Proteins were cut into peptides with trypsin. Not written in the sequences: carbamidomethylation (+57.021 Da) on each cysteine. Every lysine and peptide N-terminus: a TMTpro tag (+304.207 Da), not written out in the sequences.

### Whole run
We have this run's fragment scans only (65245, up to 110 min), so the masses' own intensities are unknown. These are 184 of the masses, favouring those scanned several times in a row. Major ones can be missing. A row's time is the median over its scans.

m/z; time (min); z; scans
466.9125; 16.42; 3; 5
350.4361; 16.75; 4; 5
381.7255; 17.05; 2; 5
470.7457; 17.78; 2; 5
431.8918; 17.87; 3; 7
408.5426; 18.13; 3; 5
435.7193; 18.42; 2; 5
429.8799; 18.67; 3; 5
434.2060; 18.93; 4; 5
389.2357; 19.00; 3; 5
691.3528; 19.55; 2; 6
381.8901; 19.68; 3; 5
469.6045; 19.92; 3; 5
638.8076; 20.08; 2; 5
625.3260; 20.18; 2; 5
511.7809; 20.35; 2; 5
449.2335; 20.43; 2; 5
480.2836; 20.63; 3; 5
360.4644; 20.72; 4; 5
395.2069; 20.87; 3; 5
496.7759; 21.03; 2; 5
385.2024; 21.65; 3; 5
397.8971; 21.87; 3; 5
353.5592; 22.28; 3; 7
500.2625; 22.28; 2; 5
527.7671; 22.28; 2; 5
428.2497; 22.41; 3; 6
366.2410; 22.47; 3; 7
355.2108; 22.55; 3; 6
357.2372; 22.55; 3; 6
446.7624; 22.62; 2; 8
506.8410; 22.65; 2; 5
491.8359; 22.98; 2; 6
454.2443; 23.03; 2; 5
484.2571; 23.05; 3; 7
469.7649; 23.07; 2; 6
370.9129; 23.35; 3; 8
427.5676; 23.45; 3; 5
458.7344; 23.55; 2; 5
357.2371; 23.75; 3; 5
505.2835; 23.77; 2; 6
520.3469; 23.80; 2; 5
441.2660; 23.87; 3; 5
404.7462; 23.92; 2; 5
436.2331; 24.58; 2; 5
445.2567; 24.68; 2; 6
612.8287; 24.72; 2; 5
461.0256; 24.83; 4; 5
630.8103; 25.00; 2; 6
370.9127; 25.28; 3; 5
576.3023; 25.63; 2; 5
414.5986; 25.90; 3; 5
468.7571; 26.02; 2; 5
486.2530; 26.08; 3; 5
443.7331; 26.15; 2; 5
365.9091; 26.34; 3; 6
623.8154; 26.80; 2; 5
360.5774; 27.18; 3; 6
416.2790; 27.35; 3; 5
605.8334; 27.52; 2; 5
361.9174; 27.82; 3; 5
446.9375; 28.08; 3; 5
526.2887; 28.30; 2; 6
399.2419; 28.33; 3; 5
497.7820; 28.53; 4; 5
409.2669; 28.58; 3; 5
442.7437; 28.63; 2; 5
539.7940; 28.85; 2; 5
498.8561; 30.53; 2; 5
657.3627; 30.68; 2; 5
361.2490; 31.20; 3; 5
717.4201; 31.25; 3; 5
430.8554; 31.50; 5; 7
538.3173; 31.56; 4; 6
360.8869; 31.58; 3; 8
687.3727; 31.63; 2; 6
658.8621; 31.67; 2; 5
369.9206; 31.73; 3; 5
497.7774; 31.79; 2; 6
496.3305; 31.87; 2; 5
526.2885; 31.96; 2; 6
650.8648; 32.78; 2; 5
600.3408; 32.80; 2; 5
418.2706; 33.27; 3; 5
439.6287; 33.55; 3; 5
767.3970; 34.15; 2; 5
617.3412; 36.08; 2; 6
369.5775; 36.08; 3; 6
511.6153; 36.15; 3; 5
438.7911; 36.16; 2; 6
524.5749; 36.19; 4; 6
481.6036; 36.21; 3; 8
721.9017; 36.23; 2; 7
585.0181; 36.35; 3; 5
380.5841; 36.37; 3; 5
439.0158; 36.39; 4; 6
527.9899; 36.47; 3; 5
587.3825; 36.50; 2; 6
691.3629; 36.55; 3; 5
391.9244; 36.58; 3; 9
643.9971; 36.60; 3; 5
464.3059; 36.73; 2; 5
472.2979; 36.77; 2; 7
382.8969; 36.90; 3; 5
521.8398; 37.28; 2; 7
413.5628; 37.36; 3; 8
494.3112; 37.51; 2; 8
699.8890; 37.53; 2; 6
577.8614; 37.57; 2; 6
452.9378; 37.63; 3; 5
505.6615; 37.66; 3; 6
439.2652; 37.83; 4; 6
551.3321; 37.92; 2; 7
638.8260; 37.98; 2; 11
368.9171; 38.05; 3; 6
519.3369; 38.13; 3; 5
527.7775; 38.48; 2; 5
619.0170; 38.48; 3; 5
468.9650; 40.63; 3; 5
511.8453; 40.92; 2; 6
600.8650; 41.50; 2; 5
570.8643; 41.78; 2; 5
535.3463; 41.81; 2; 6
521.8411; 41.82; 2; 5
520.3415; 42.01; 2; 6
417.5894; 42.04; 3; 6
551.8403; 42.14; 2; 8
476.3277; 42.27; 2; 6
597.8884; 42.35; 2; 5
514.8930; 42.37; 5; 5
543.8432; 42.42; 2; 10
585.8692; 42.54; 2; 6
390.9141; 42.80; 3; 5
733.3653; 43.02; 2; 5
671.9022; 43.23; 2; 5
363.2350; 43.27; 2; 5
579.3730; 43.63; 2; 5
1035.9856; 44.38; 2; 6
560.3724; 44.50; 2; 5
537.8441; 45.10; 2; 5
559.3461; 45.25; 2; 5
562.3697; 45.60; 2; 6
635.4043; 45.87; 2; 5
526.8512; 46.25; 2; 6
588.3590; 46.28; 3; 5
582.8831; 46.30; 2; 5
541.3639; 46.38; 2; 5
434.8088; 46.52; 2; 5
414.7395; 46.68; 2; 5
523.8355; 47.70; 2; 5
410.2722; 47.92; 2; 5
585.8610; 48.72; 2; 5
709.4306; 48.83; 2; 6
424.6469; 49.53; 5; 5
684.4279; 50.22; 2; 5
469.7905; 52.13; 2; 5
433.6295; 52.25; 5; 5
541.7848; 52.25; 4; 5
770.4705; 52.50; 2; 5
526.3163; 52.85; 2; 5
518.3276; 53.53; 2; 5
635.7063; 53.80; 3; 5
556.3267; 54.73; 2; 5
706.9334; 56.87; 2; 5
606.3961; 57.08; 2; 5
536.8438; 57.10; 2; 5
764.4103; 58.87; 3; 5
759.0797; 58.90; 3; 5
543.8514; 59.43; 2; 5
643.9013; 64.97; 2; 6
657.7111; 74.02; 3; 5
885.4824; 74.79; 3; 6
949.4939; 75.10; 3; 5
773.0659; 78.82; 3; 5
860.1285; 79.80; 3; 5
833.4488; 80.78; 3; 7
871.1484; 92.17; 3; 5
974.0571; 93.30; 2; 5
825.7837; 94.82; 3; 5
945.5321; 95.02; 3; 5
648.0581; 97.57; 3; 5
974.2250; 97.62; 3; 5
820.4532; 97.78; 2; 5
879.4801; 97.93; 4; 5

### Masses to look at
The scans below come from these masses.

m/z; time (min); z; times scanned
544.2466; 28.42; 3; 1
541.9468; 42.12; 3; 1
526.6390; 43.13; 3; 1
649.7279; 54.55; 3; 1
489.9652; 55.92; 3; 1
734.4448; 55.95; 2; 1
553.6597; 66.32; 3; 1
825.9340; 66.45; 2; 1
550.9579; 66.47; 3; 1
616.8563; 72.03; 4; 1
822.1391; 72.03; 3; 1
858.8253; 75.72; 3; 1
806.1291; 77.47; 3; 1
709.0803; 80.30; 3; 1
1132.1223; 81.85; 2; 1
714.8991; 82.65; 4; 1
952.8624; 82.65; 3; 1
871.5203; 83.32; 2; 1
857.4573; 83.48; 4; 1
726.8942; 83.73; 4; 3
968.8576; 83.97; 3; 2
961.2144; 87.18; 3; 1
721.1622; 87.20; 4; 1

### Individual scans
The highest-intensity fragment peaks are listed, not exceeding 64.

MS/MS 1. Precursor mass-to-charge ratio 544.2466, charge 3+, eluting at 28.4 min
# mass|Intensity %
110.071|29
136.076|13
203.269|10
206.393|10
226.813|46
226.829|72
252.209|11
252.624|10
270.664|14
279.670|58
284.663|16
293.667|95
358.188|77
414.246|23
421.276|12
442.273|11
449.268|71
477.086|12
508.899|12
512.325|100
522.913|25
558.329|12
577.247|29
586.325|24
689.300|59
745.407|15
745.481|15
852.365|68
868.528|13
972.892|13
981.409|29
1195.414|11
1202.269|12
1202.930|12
Fragment ions:
m/z 449.268: b2
m/z 586.325: b3
m/z 293.667: b3++
m/z 358.188: b4++
m/z 577.247: b7++
m/z 414.246: y4-CH4SO
m/z 689.300: y6-CH4SO
m/z 852.365: y7-CH4SO
m/z 981.409: y8-CH4SO
m/z 284.663: b3-H2O++
m/z 421.276: a2
m/z 558.329: a3
m/z 522.913: prec-CH4SO+++
m/z 110.071: imm. H
m/z 136.076: imm. Y
Interpretation: GSHEYCDVM(ox)GR
Posterior probability: 80%

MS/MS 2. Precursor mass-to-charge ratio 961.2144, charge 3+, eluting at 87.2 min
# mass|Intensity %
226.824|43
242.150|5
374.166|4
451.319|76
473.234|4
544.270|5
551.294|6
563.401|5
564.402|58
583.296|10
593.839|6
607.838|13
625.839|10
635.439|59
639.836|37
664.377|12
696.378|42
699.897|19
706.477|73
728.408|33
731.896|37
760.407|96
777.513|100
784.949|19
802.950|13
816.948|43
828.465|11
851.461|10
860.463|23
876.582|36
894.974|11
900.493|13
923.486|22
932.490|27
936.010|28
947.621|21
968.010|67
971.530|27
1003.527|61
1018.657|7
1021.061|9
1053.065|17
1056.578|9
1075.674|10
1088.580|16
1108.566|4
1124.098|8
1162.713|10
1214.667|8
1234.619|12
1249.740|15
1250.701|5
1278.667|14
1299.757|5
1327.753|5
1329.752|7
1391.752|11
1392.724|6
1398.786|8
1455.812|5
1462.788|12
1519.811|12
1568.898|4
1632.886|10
Fragment ions:
m/z 451.319: y1
m/z 564.402: y2
m/z 635.439: y3
m/z 706.477: y4
m/z 777.513: y5
m/z 876.582: y6
m/z 947.621: y7
m/z 1018.657: y8
m/z 1075.674: y9
m/z 1162.713: y10
m/z 1249.740: y11
m/z 1108.566: b6
m/z 583.296: b7++
m/z 1278.667: b8
m/z 639.836: b8++
m/z 1391.752: b9
m/z 696.378: b9++
m/z 1462.788: b10
m/z 731.896: b10++
m/z 1519.811: b11
m/z 760.407: b11++
m/z 1632.886: b12
m/z 816.948: b12++
m/z 860.463: b13++
m/z 932.490: b15++
m/z 968.010: b16++
m/z 1003.527: b17++
m/z 1053.065: b18++
m/z 1088.580: b19++
m/z 1124.098: b20++
m/z 1214.667: b8-CH4SO
m/z 1327.753: b9-CH4SO
m/z 1398.786: b10-CH4SO
m/z 1455.812: b11-CH4SO
m/z 1568.898: b12-CH4SO
m/z 851.461: b13-H2O++
m/z 894.974: b14-H2O++
m/z 923.486: b15-H2O++
m/z 242.150: int. LAG
Interpretation: RLM(ox)EEEGILAGISSGAAVAAALK
Posterior probability: 99%

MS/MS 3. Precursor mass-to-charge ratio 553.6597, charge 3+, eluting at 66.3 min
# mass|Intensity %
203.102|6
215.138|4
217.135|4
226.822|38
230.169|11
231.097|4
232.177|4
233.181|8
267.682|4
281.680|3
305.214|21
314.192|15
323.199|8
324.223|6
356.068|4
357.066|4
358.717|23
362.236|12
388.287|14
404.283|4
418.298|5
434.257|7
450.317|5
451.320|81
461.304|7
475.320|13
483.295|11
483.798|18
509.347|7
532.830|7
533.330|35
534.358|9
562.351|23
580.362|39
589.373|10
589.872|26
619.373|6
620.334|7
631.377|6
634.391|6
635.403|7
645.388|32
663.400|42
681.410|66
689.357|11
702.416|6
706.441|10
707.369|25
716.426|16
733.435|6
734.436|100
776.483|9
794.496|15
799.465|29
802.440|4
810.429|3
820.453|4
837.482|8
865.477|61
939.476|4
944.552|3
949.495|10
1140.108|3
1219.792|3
Fragment ions:
m/z 451.320: y1
m/z 580.362: y2
m/z 681.410: y3
m/z 794.496: y4
m/z 362.236: b1
m/z 475.320: b2
m/z 562.351: b3
m/z 663.400: b4
m/z 734.436: b5
m/z 865.477: b6
m/z 281.680: y2-H2O++
m/z 776.483: y4-H2O
m/z 645.388: b4-H2O
m/z 716.426: b5-H2O
m/z 534.358: a3
m/z 635.403: a4
m/z 706.441: a5
m/z 837.482: a6
m/z 203.102: int. TE-CO
m/z 215.138: int. IT
m/z 231.097: int. TE
m/z 305.214: whole tag
Interpretation: GLSTAMITEK
Posterior probability: 99%

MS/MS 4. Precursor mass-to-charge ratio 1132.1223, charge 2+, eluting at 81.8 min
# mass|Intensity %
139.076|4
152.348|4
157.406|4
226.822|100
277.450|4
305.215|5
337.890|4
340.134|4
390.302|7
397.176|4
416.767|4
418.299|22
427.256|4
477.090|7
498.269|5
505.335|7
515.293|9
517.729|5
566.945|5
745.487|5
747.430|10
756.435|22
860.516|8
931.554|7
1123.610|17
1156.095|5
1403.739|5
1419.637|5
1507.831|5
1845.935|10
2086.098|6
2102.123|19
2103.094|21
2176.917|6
Fragment ions:
m/z 515.293: y5
m/z 756.435: y7
m/z 1403.739: y13
m/z 1845.935: y17
m/z 418.299: b1
m/z 505.335: b2
m/z 747.430: b4
m/z 860.516: b5
m/z 931.554: b6
m/z 498.269: y5-NH3
m/z 390.302: a1
m/z 1123.610: prec-NH3++
m/z 305.215: whole tag
Interpretation: ISQNLANFTVDQLPVGSR
Posterior probability: 90%

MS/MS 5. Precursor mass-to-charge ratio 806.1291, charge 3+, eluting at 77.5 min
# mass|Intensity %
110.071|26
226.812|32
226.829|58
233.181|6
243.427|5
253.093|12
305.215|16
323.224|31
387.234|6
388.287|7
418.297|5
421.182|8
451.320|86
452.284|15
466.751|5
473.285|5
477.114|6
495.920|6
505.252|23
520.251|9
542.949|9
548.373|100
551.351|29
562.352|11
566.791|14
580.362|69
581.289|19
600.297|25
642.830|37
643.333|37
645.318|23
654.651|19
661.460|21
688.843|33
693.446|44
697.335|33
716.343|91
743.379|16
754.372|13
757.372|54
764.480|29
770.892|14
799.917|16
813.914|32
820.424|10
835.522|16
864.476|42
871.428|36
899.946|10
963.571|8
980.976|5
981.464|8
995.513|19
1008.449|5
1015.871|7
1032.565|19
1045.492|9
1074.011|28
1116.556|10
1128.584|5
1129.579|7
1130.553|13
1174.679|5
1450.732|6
Fragment ions:
m/z 451.320: y1
m/z 548.373: y2
m/z 661.460: y3
m/z 452.284: b1
m/z 551.351: b2
m/z 864.476: b5
m/z 1032.565: b7
m/z 642.830: b9++
m/z 421.182: int. DPAH
m/z 520.251: int. PAHDV
m/z 110.071: imm. H
m/z 305.215: whole tag
m/z 643.333: b9++ M+1
Interpretation: FVPTDPAHDVSSVVIPK
Posterior probability: 99%

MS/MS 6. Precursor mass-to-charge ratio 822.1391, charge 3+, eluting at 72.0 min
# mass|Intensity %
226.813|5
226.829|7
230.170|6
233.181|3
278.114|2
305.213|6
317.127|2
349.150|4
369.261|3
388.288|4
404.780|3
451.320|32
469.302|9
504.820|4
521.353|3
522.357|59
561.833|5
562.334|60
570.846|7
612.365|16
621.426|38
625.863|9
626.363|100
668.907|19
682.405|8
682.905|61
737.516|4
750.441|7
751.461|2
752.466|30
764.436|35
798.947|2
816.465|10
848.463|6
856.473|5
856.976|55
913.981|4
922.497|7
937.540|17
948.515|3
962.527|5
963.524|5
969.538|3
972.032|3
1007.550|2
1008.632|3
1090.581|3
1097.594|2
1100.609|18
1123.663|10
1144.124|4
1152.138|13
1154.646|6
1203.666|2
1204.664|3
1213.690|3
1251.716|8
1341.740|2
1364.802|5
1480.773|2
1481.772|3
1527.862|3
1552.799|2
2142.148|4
Fragment ions:
m/z 451.320: y1
m/z 522.357: y2
m/z 621.426: y3
m/z 752.466: y4
m/z 937.540: y6
m/z 1100.609: y7
m/z 1213.690: y8
m/z 1341.740: y9
m/z 737.516: b1
m/z 369.261: b1++
m/z 404.780: b2++
m/z 469.302: b3++
m/z 1008.632: b4
m/z 504.820: b4++
m/z 1123.663: b5
m/z 562.334: b5++
m/z 1251.716: b6
m/z 626.363: b6++
m/z 1364.802: b7
m/z 682.905: b7++
m/z 1527.862: b8
m/z 764.436: b8++
m/z 856.976: b10++
m/z 922.497: b11++
m/z 972.032: b12++
m/z 1007.550: b13++
m/z 848.463: b10-NH3++
m/z 913.981: b11-NH3++
m/z 963.524: b12-NH3++
m/z 816.465: prec-NH3+++
m/z 278.114: int. YN
m/z 317.127: int. NAM
m/z 349.150: int. YNA
m/z 305.213: whole tag
Interpretation: KAEADQIYNAMVAK
Posterior probability: 99%

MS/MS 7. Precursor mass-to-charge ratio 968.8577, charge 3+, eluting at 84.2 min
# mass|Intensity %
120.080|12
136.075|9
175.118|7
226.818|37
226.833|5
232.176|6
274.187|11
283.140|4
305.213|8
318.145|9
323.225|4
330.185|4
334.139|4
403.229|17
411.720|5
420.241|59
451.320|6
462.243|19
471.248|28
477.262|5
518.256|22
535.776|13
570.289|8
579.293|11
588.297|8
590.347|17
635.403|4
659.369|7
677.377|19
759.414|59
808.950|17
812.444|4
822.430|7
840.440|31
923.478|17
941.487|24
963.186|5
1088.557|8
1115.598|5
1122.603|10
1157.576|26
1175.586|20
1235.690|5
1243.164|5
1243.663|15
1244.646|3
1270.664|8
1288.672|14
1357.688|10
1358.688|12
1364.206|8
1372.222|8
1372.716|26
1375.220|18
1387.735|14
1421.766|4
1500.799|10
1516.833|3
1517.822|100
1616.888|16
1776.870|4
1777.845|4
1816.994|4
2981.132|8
Fragment ions:
m/z 175.118: y1
m/z 274.187: y2
m/z 403.229: y3
m/z 518.256: y4
m/z 1122.603: y7
m/z 1235.690: y8
m/z 1517.822: y11
m/z 759.414: y11++
m/z 1616.888: y12
m/z 808.950: y12++
m/z 1816.994: y14
m/z 1243.164: y20++
m/z 420.241: b1
m/z 477.262: b2
m/z 590.347: b3
m/z 677.377: b4
m/z 840.440: b5
m/z 941.487: b6
m/z 1088.557: b7
m/z 1175.586: b8
m/z 1288.672: b9
m/z 1387.735: b10
m/z 1500.799: y11-NH3
m/z 659.369: b4-H2O
m/z 822.430: b5-H2O
m/z 923.478: b6-H2O
m/z 1157.576: b8-H2O
m/z 1270.664: b9-H2O
m/z 812.444: a5
m/z 963.186: prec-NH3+++
m/z 283.140: int. PNA
m/z 120.080: imm. F
m/z 136.075: imm. Y
m/z 305.213: whole tag
Interpretation: DGISYTFSIVPNALGKDDEVR
Posterior probability: 99%

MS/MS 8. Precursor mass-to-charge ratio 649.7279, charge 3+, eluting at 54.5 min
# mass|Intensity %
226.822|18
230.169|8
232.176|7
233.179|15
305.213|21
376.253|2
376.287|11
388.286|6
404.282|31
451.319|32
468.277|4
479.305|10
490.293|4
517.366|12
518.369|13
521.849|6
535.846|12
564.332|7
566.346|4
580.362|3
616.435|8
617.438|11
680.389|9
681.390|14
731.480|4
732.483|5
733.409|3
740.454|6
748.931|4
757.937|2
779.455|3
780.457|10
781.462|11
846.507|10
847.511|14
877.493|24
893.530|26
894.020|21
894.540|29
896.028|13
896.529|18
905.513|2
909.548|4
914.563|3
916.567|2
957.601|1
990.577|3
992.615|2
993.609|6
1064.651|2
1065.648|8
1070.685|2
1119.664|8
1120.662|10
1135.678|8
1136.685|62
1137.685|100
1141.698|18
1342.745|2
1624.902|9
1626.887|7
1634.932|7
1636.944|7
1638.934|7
Fragment ions:
m/z 451.319: y1
m/z 580.362: y2
m/z 877.493: y5
m/z 990.577: y6
m/z 740.454: y8++
m/z 468.277: b1
m/z 957.601: b3
m/z 479.305: b3++
m/z 1070.685: b4
m/z 535.846: b4++
m/z 748.931: b8++
m/z 305.213: whole tag
Interpretation: YGKLPEAEK
Posterior probability: 90%

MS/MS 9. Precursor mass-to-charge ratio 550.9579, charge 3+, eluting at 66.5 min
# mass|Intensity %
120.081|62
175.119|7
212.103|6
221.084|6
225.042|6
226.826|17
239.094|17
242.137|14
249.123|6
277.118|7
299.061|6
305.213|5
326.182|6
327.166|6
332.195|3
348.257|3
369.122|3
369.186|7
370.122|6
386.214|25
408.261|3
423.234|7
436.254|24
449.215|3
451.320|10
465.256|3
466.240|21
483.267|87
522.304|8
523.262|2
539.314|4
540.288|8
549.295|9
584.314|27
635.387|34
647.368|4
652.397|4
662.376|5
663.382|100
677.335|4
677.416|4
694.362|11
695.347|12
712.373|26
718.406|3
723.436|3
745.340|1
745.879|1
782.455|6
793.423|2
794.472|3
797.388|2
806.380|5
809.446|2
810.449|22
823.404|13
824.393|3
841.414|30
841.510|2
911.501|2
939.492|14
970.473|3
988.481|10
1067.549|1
Fragment ions:
m/z 175.119: y1
m/z 386.214: y3
m/z 483.267: y4
m/z 242.137: y4++
m/z 584.314: y5
m/z 712.373: y6
m/z 841.414: y7
m/z 988.481: y8
m/z 436.254: b1
m/z 663.382: b3
m/z 810.449: b4
m/z 939.492: b5
m/z 1067.549: b6
m/z 369.186: y3-NH3
m/z 465.256: y4-H2O
m/z 466.240: y4-NH3
m/z 694.362: y6-H2O
m/z 695.347: y6-NH3
m/z 823.404: y7-H2O
m/z 824.393: y7-NH3
m/z 970.473: y8-H2O
m/z 793.423: b4-NH3
m/z 408.261: a1
m/z 522.304: a2
m/z 635.387: a3
m/z 782.455: a4
m/z 911.501: a5
m/z 212.103: int. PN
m/z 249.123: int. FE-CO
m/z 277.118: int. FE
m/z 327.166: int. QTP
m/z 120.081: imm. F
m/z 305.213: whole tag
Interpretation: MNIFEQTPPNR
Posterior probability: 99%

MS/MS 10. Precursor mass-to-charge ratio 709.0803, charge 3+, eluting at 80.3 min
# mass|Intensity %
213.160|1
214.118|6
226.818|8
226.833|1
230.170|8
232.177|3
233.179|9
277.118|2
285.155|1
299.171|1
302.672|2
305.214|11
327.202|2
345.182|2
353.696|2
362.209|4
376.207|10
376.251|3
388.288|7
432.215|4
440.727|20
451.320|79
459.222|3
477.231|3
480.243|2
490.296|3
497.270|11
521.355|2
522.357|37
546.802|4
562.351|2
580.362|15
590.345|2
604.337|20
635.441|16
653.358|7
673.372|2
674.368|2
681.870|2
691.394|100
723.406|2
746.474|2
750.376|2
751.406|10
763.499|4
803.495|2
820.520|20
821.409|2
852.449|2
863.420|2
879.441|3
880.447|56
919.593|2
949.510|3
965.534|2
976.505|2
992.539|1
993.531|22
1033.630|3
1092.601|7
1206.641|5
Fragment ions:
m/z 451.320: y1
m/z 522.357: y2
m/z 635.441: y3
m/z 763.499: y4
m/z 820.520: y5
m/z 919.593: y6
m/z 1033.630: y7
m/z 376.251: b1
m/z 490.296: b2
m/z 604.337: b3
m/z 751.406: b4
m/z 880.447: b5
m/z 993.531: b6
m/z 1092.601: b7
m/z 1206.641: b8
m/z 746.474: y4-NH3
m/z 803.495: y5-NH3
m/z 863.420: b5-NH3
m/z 976.505: b6-NH3
m/z 723.406: a4
m/z 852.449: a5
m/z 965.534: a6
m/z 213.160: int. IV
m/z 214.118: int. VN
m/z 277.118: int. FE
m/z 285.155: int. VGQ
m/z 299.171: int. GQL
m/z 327.202: int. IVN
m/z 305.214: whole tag
Interpretation: ANNFEIVNVGQLAK
Posterior probability: 99%

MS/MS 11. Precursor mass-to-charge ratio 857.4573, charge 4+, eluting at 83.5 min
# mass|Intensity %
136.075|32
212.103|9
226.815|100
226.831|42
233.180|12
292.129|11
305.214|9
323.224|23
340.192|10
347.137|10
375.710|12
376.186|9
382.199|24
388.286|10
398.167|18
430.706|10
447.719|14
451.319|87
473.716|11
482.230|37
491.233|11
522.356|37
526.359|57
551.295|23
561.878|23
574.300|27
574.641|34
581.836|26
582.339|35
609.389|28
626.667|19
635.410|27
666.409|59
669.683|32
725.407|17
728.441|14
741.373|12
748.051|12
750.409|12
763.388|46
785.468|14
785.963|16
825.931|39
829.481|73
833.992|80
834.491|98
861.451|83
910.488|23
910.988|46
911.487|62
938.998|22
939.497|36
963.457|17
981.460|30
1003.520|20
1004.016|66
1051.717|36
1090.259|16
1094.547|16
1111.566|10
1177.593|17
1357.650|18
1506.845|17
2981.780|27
Fragment ions:
m/z 451.319: y1
m/z 1051.717: y4
m/z 526.359: y4++
m/z 561.878: y5++
m/z 635.410: y6++
m/z 728.441: y8++
m/z 785.468: y9++
m/z 833.992: y10++
m/z 763.388: b4
m/z 981.460: b6
m/z 1094.547: b7
m/z 963.457: b6-H2O
m/z 347.137: int. QMS
m/z 376.186: int. LFD
m/z 398.167: int. PNAD
m/z 136.075: imm. Y
m/z 305.214: whole tag
m/z 785.963: y9++ M+1
m/z 834.491: y10++ M+1
Interpretation: SENQMSLFDYQLPNADFAPAKK
Posterior probability: 90%

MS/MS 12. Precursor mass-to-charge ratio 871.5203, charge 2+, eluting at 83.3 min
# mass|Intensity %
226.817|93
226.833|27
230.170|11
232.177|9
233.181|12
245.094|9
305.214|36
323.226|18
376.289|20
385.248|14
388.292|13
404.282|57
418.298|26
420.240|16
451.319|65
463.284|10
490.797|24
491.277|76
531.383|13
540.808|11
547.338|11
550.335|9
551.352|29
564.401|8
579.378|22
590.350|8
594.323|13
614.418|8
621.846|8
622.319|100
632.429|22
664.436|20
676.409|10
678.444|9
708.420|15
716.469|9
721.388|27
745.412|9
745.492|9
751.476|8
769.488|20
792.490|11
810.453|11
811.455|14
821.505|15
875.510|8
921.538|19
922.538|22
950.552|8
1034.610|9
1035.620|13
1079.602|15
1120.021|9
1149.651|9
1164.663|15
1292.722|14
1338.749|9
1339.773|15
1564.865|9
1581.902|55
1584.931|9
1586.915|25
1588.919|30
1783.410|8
Fragment ions:
m/z 451.319: y1
m/z 579.378: y2
m/z 708.420: y3
m/z 821.505: y4
m/z 950.552: y5
m/z 1338.749: y8
m/z 404.282: b1
m/z 551.352: b2
m/z 664.436: b3
m/z 792.490: b4
m/z 921.538: b5
m/z 1034.610: b6
m/z 376.289: a1
m/z 305.214: whole tag
m/z 922.538: b5 M+1
Interpretation: VFLQELEQK
Posterior probability: 99%

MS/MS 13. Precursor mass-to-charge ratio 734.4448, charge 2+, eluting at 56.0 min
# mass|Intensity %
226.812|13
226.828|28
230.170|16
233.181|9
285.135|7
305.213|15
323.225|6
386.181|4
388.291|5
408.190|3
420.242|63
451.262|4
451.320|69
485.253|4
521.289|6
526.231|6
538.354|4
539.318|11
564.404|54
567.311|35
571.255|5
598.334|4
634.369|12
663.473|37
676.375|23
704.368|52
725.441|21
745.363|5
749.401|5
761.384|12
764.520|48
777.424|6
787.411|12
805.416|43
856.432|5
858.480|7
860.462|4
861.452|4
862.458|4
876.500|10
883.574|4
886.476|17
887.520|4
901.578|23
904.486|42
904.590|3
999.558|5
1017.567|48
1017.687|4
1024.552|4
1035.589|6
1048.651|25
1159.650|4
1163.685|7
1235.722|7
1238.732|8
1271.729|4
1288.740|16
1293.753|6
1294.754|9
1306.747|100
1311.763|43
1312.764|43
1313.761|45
Fragment ions:
m/z 451.320: y1
m/z 564.404: y2
m/z 663.473: y3
m/z 764.520: y4
m/z 901.578: y5
m/z 1048.651: y6
m/z 420.242: b1
m/z 567.311: b2
m/z 704.368: b3
m/z 805.416: b4
m/z 904.486: b5
m/z 1017.567: b6
m/z 883.574: y5-H2O
m/z 787.411: b4-H2O
m/z 886.476: b5-H2O
m/z 999.558: b6-H2O
m/z 539.318: a2
m/z 676.375: a3
m/z 777.424: a4
m/z 725.441: prec-H2O++
m/z 285.135: int. FH
m/z 386.181: int. FHT
m/z 485.253: int. FHTV
m/z 305.213: whole tag
Interpretation: DFHTVIK
Posterior probability: 99%

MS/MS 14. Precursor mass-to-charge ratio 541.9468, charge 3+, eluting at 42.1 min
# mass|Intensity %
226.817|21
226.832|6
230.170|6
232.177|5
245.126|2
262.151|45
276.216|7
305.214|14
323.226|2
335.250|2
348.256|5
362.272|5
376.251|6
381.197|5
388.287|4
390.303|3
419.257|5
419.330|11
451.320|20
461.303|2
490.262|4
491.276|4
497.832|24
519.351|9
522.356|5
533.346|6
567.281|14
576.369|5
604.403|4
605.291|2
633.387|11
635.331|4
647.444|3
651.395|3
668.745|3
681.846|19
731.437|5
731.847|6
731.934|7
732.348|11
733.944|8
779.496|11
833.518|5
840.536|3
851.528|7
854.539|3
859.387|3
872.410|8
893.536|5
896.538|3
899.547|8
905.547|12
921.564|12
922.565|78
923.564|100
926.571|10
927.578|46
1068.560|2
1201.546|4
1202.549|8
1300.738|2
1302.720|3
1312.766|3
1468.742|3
Fragment ions:
m/z 262.151: y2
m/z 490.262: y4
m/z 605.291: y5
m/z 381.197: y6++
m/z 567.281: y10++
m/z 376.251: b1
m/z 491.276: b2
m/z 635.331: b4
m/z 681.846: b10++
m/z 245.126: y2-NH3
m/z 859.387: y7-NH3
m/z 348.256: a1
m/z 305.214: whole tag
Interpretation: ADGSLDRDLDSR
Posterior probability: 99%

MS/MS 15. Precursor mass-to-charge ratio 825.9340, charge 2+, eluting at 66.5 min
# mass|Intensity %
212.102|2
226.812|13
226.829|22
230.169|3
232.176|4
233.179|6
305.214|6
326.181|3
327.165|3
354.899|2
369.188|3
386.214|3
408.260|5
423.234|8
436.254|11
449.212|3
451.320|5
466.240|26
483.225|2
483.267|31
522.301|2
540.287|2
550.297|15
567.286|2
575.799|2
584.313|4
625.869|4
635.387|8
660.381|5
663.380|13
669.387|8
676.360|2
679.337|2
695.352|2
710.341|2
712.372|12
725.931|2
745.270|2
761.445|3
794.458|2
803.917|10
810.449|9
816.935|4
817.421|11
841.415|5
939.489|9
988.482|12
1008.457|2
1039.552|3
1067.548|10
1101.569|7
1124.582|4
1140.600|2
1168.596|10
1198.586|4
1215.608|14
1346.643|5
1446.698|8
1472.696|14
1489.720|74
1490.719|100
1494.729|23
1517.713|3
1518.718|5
The same neutral mass as scan 9, in a different charge state and at about the same time. Shared peaks include that scan's b5, b6, y3, y4, y5, y6, y7 and y8.
Fragment ions:
m/z 386.214: y3
m/z 483.267: y4
m/z 584.313: y5
m/z 712.372: y6
m/z 841.415: y7
m/z 988.482: y8
m/z 1101.569: y9
m/z 1215.608: y10
m/z 436.254: b1
m/z 550.297: b2
m/z 663.380: b3
m/z 810.449: b4
m/z 939.489: b5
m/z 1067.548: b6
m/z 1168.596: b7
m/z 369.188: y3-NH3
m/z 466.240: y4-NH3
m/z 567.286: y5-NH3
m/z 695.352: y6-NH3
m/z 1198.586: y10-NH3
m/z 408.260: a1
m/z 522.301: a2
m/z 635.387: a3
m/z 1039.552: a6
m/z 1140.600: a7
m/z 817.421: prec-NH3++
m/z 327.165: int. QTP
m/z 305.214: whole tag
Interpretation: MNIFEQTPPNR
Posterior probability: 99%

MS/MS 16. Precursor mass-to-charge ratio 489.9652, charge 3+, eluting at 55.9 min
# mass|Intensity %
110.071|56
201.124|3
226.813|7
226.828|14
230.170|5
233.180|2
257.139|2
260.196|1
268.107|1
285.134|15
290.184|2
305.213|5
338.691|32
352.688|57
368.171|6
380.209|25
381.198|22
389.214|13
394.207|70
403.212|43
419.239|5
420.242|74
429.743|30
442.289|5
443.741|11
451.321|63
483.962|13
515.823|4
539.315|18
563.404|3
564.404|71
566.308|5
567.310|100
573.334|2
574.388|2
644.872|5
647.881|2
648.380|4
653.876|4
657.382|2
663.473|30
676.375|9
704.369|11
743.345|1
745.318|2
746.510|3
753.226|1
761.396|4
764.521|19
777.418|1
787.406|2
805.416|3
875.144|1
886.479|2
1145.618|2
The same neutral mass as scan 13, in a different charge state and at about the same time. The peaks in common include that scan's b1, b2, b3, b4, y1, y2, y3 and y4.
Fragment ions:
m/z 451.321: y1
m/z 564.404: y2
m/z 663.473: y3
m/z 764.521: y4
m/z 420.242: b1
m/z 567.310: b2
m/z 704.369: b3
m/z 352.688: b3++
m/z 805.416: b4
m/z 403.212: b4++
m/z 746.510: y4-H2O
m/z 442.289: y5-H2O++
m/z 515.823: y6-H2O++
m/z 787.406: b4-H2O
m/z 394.207: b4-H2O++
m/z 886.479: b5-H2O
m/z 443.741: b5-H2O++
m/z 539.315: a2
m/z 676.375: a3
m/z 777.418: a4
m/z 483.962: prec-H2O+++
m/z 201.124: int. TV
m/z 257.139: int. FH-CO
m/z 285.134: int. FH
m/z 110.071: imm. H
m/z 305.213: whole tag
Interpretation: DFHTVIK
Posterior probability: 99%

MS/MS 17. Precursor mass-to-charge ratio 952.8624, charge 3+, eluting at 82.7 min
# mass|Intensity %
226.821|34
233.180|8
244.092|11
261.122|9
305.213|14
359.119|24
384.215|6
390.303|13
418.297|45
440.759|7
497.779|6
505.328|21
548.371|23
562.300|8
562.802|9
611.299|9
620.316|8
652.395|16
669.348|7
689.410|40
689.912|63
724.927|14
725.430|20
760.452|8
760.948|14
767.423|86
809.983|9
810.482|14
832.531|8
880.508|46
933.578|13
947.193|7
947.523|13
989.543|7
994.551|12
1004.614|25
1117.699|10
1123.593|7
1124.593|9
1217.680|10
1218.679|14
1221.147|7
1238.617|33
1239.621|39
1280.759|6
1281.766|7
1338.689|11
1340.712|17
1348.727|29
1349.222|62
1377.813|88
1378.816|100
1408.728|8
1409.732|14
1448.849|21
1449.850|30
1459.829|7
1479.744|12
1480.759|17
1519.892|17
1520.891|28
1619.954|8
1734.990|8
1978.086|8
Fragment ions:
m/z 548.371: y2
m/z 832.531: y5
m/z 933.578: y6
m/z 1004.614: y7
m/z 1117.699: y8
m/z 1280.759: y9
m/z 1377.813: y10
m/z 689.410: y10++
m/z 1448.849: y11
m/z 724.927: y11++
m/z 1519.892: y12
m/z 760.452: y12++
m/z 809.983: y13++
m/z 418.297: b1
m/z 505.328: b2
m/z 652.395: b3
m/z 767.423: b4
m/z 880.508: b5
m/z 994.551: b6
m/z 1123.593: b7
m/z 1238.617: b8
m/z 1408.728: b10
m/z 390.303: a1
m/z 947.193: prec-NH3+++
m/z 244.092: int. NE
m/z 261.122: int. PY
m/z 359.119: int. NED
m/z 305.213: whole tag
m/z 689.912: y10++ M+1
m/z 725.430: y11++ M+1
m/z 760.948: y12++ M+1
m/z 810.482: y13++ M+1
m/z 947.523: prec-NH3+++ M+1
m/z 1124.593: b7 M+1
m/z 1239.621: b8 M+1
m/z 1281.766: y9 M+1
m/z 1378.816: y10 M+1
m/z 1449.850: y11 M+1
m/z 1520.891: y12 M+1
Interpretation: LSFDINEDVAAPYIATGARPK
Posterior probability: 99%

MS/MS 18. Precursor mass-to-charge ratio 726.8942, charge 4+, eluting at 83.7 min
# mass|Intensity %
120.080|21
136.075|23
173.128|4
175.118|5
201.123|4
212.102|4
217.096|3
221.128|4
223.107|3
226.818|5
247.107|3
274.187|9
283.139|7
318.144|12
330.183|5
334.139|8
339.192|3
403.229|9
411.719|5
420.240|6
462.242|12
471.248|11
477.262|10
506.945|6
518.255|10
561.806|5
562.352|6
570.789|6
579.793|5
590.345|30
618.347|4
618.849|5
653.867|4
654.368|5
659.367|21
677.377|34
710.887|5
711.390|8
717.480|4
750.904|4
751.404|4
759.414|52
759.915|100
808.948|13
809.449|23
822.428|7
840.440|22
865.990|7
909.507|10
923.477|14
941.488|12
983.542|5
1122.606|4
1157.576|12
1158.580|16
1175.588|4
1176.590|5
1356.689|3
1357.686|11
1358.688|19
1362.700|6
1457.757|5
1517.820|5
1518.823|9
The same neutral mass as scan 7, at another charge. Recurring here: scan 7's y1, y2, y3, y4, y7, y11, y11++ and y12++.
Fragment ions:
m/z 175.118: y1
m/z 274.187: y2
m/z 403.229: y3
m/z 518.255: y4
m/z 1122.606: y7
m/z 561.806: y7++
m/z 618.347: y8++
m/z 653.867: y9++
m/z 710.887: y10++
m/z 1517.820: y11
m/z 759.414: y11++
m/z 808.948: y12++
m/z 420.240: b1
m/z 477.262: b2
m/z 590.345: b3
m/z 677.377: b4
m/z 840.440: b5
m/z 941.488: b6
m/z 1175.588: b8
m/z 750.904: y11-NH3++
m/z 659.367: b4-H2O
m/z 822.428: b5-H2O
m/z 923.477: b6-H2O
m/z 1157.576: b8-H2O
m/z 562.352: a3
m/z 173.128: int. IS-CO
m/z 201.123: int. IS
m/z 212.102: int. PN
m/z 283.139: int. PNA
m/z 120.080: imm. F
m/z 136.075: imm. Y
m/z 618.849: y8++ M+1
m/z 654.368: y9++ M+1
m/z 711.390: y10++ M+1
m/z 751.404: y11-NH3++ M+1
m/z 809.449: y12++ M+1
m/z 1158.580: b8-H2O M+1
m/z 1176.590: b8 M+1
Interpretation: DGISYTFSIVPNALGKDDEVR
Posterior probability: 99%

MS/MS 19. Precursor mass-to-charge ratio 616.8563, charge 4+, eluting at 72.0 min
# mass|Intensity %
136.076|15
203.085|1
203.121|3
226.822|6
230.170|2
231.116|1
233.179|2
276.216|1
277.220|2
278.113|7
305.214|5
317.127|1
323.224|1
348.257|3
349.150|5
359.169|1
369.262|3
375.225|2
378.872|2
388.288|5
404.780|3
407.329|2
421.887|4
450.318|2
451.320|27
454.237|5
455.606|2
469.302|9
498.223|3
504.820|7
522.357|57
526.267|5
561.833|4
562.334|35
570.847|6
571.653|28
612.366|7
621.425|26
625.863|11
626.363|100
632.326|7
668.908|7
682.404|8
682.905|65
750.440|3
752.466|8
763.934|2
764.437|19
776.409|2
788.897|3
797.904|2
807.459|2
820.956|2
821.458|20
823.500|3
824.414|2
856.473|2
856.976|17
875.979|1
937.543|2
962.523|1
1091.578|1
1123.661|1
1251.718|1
Same neutral mass as scan 6, in a different charge state and at about the same time. Recurring here: scan 6's b7++, b8++, b10++, y1, y2, y3, y4 and y6.
Fragment ions:
m/z 451.320: y1
m/z 522.357: y2
m/z 621.425: y3
m/z 752.466: y4
m/z 823.500: y5
m/z 937.543: y6
m/z 369.262: b1++
m/z 404.780: b2++
m/z 469.302: b3++
m/z 504.820: b4++
m/z 1123.661: b5
m/z 562.334: b5++
m/z 1251.718: b6
m/z 626.363: b6++
m/z 682.905: b7++
m/z 764.437: b8++
m/z 821.458: b9++
m/z 856.976: b10++
m/z 203.085: int. AM
m/z 203.121: int. MV-CO
m/z 231.116: int. MV
m/z 278.113: int. YN
m/z 317.127: int. NAM
m/z 349.150: int. YNA
m/z 136.076: imm. Y
m/z 305.214: whole tag
Interpretation: KAEADQIYNAMVAK
Posterior probability: 99%

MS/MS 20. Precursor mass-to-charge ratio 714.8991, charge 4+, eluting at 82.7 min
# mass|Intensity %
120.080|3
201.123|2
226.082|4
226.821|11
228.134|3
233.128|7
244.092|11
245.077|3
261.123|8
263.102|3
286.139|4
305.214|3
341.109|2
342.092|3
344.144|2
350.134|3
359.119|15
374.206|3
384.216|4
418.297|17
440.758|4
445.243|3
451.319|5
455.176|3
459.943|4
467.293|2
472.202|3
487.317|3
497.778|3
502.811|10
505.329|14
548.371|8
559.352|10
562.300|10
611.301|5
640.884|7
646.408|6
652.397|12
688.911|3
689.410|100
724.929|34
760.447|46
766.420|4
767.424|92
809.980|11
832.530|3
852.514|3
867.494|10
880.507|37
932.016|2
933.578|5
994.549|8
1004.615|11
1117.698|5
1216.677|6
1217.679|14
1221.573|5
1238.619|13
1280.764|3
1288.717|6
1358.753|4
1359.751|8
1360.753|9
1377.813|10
Same neutral mass as scan 17, at another charge and at about the same time. The peaks in common include scan 17's y7, y8, y9, y10, y10++, y11++, y12++ and y13++.
Fragment ions:
m/z 451.319: y1
m/z 548.371: y2
m/z 832.530: y5
m/z 933.578: y6
m/z 467.293: y6++
m/z 1004.615: y7
m/z 502.811: y7++
m/z 1117.698: y8
m/z 559.352: y8++
m/z 1280.764: y9
m/z 640.884: y9++
m/z 1377.813: y10
m/z 689.410: y10++
m/z 459.943: y10+++
m/z 724.929: y11++
m/z 760.447: y12++
m/z 809.980: y13++
m/z 867.494: y14++
m/z 932.016: y15++
m/z 418.297: b1
m/z 505.329: b2
m/z 652.397: b3
m/z 767.424: b4
m/z 880.507: b5
m/z 994.549: b6
m/z 1238.619: b8
m/z 487.317: b2-H2O
m/z 852.514: a5
m/z 226.082: int. NE-H2O
m/z 228.134: int. IN
m/z 233.128: int. PY-CO
m/z 244.092: int. NE
m/z 245.077: int. ED
m/z 261.123: int. PY
m/z 263.102: int. FD
m/z 286.139: int. DVA
m/z 341.109: int. NED-H2O
m/z 344.144: int. EDV
m/z 350.134: int. SFD
m/z 359.119: int. NED
m/z 374.206: int. PYI
m/z 445.243: int. APYI
m/z 472.202: int. DINE
m/z 120.080: imm. F
m/z 305.214: whole tag
Interpretation: LSFDINEDVAAPYIATGARPK
Posterior probability: 99%

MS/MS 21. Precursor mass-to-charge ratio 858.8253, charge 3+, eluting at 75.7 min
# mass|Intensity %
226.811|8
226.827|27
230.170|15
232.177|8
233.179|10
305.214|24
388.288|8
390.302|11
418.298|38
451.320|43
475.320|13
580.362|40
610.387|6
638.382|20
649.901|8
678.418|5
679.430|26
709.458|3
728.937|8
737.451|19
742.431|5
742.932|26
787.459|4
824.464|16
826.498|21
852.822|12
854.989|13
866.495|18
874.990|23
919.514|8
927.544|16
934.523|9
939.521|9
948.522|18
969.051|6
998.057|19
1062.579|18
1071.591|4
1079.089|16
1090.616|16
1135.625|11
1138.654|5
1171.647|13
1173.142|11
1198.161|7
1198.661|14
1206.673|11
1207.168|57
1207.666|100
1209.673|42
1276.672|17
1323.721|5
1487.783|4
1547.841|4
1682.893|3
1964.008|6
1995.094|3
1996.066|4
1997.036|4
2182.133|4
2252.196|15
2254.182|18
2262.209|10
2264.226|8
Fragment ions:
m/z 451.320: y1
m/z 580.362: y2
m/z 679.430: y3
m/z 826.498: y4
m/z 927.544: y5
m/z 1090.616: y6
m/z 1276.672: y8
m/z 854.989: y9++
m/z 919.514: y10++
m/z 969.051: y11++
m/z 1079.089: y13++
m/z 418.298: b1
m/z 475.320: b2
m/z 638.382: b3
m/z 737.451: b4
m/z 866.495: b5
m/z 649.901: b6++
m/z 678.418: b7++
m/z 742.932: b8++
m/z 824.464: b9++
m/z 874.990: b10++
m/z 948.522: b11++
m/z 1995.094: b12
m/z 998.057: b12++
m/z 1062.579: b13++
m/z 939.521: b11-H2O++
m/z 390.302: a1
m/z 610.387: a3
m/z 709.458: a4
m/z 852.822: prec-H2O+++
m/z 305.214: whole tag
Interpretation: LGYVEKGEYTFVEK
Posterior probability: 99%

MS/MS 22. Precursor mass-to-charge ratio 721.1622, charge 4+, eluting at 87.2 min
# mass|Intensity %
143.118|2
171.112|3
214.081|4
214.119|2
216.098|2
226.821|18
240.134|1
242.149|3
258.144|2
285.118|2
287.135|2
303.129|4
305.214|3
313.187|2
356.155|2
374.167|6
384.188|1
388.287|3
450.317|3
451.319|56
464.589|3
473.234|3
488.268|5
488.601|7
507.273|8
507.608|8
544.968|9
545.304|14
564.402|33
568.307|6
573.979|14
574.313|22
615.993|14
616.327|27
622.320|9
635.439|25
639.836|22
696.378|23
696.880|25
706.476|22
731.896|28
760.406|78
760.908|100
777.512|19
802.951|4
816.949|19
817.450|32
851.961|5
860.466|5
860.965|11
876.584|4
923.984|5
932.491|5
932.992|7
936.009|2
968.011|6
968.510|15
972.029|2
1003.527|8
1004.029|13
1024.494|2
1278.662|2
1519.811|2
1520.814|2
The same neutral mass as scan 2, in a different charge state and at about the same time. The peaks in common include scan 2's b16++, b17++, y1, y2, y3, y4, y5 and y6.
Fragment ions:
m/z 451.319: y1
m/z 564.402: y2
m/z 635.439: y3
m/z 706.476: y4
m/z 777.512: y5
m/z 876.584: y6
m/z 1278.662: b8
m/z 639.836: b8++
m/z 696.378: b9++
m/z 731.896: b10++
m/z 1519.811: b11
m/z 760.406: b11++
m/z 816.949: b12++
m/z 860.466: b13++
m/z 932.491: b15++
m/z 968.011: b16++
m/z 1003.527: b17++
m/z 923.984: b15-NH3++
m/z 143.118: int. GI-CO
m/z 171.112: int. GI
m/z 214.119: int. AAA
m/z 216.098: int. SGA
m/z 240.134: int. GIS-H2O
m/z 242.149: int. LAG
m/z 258.144: int. GIS
m/z 287.135: int. SGAA
m/z 303.129: int. SSGA
m/z 313.187: int. AAVA
m/z 305.214: whole tag
m/z 696.880: b9++ M+1
m/z 760.908: b11++ M+1
m/z 817.450: b12++ M+1
m/z 932.992: b15++ M+1
m/z 1004.029: b17++ M+1
m/z 1520.814: b11 M+1
Interpretation: RLM(ox)EEEGILAGISSGAAVAAALK
Posterior probability: 99%

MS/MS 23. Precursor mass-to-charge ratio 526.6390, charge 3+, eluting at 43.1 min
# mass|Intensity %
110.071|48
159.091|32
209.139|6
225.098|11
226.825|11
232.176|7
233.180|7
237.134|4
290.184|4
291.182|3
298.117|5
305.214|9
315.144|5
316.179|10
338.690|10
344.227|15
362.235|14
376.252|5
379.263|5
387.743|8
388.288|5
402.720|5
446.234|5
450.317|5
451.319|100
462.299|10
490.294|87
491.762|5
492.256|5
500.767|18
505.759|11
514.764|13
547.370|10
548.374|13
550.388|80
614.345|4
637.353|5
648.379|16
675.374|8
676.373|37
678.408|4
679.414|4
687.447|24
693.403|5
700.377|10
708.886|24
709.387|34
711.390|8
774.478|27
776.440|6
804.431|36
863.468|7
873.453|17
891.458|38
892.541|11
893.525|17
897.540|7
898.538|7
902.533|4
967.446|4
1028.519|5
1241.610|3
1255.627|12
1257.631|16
Fragment ions:
m/z 451.319: y1
m/z 550.388: y2
m/z 687.447: y3
m/z 344.227: y3++
m/z 774.478: y4
m/z 387.743: y4++
m/z 902.533: y5
m/z 362.235: b1
m/z 490.294: b2
m/z 676.373: b3
m/z 804.431: b4
m/z 891.458: b5
m/z 1028.519: b6
m/z 514.764: b6++
m/z 873.453: b5-H2O
m/z 505.759: b6-H2O++
m/z 462.299: a2
m/z 648.379: a3
m/z 776.440: a4
m/z 863.468: a5
m/z 209.139: int. HV-CO
m/z 225.098: int. SH
m/z 237.134: int. HV
m/z 315.144: int. QW
m/z 110.071: imm. H
m/z 159.091: imm. W
m/z 305.214: whole tag
Interpretation: GQWQSHVK
Posterior probability: 99%

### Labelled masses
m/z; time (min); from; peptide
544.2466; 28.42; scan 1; GSHEYCDVM(ox)GR (uncertain)
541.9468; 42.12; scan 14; ADGSLDRDLDSR
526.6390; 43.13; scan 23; GQWQSHVK
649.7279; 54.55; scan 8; YGKLPEAEK
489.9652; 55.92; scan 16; DFHTVIK
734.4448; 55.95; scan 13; DFHTVIK
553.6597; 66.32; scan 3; GLSTAMITEK
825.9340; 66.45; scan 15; MNIFEQTPPNR
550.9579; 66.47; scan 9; MNIFEQTPPNR
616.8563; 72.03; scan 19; KAEADQIYNAMVAK
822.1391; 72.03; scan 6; KAEADQIYNAMVAK
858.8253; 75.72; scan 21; LGYVEKGEYTFVEK
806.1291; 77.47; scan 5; FVPTDPAHDVSSVVIPK
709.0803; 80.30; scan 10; ANNFEIVNVGQLAK
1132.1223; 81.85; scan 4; ISQNLANFTVDQLPVGSR
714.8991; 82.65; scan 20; LSFDINEDVAAPYIATGARPK
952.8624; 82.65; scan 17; LSFDINEDVAAPYIATGARPK
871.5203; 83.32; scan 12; VFLQELEQK
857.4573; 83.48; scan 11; SENQMSLFDYQLPNADFAPAKK
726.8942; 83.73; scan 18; DGISYTFSIVPNALGKDDEVR
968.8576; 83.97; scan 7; DGISYTFSIVPNALGKDDEVR
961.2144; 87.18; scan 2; RLM(ox)EEEGILAGISSGAAVAAALK
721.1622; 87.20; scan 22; RLM(ox)EEEGILAGISSGAAVAAALK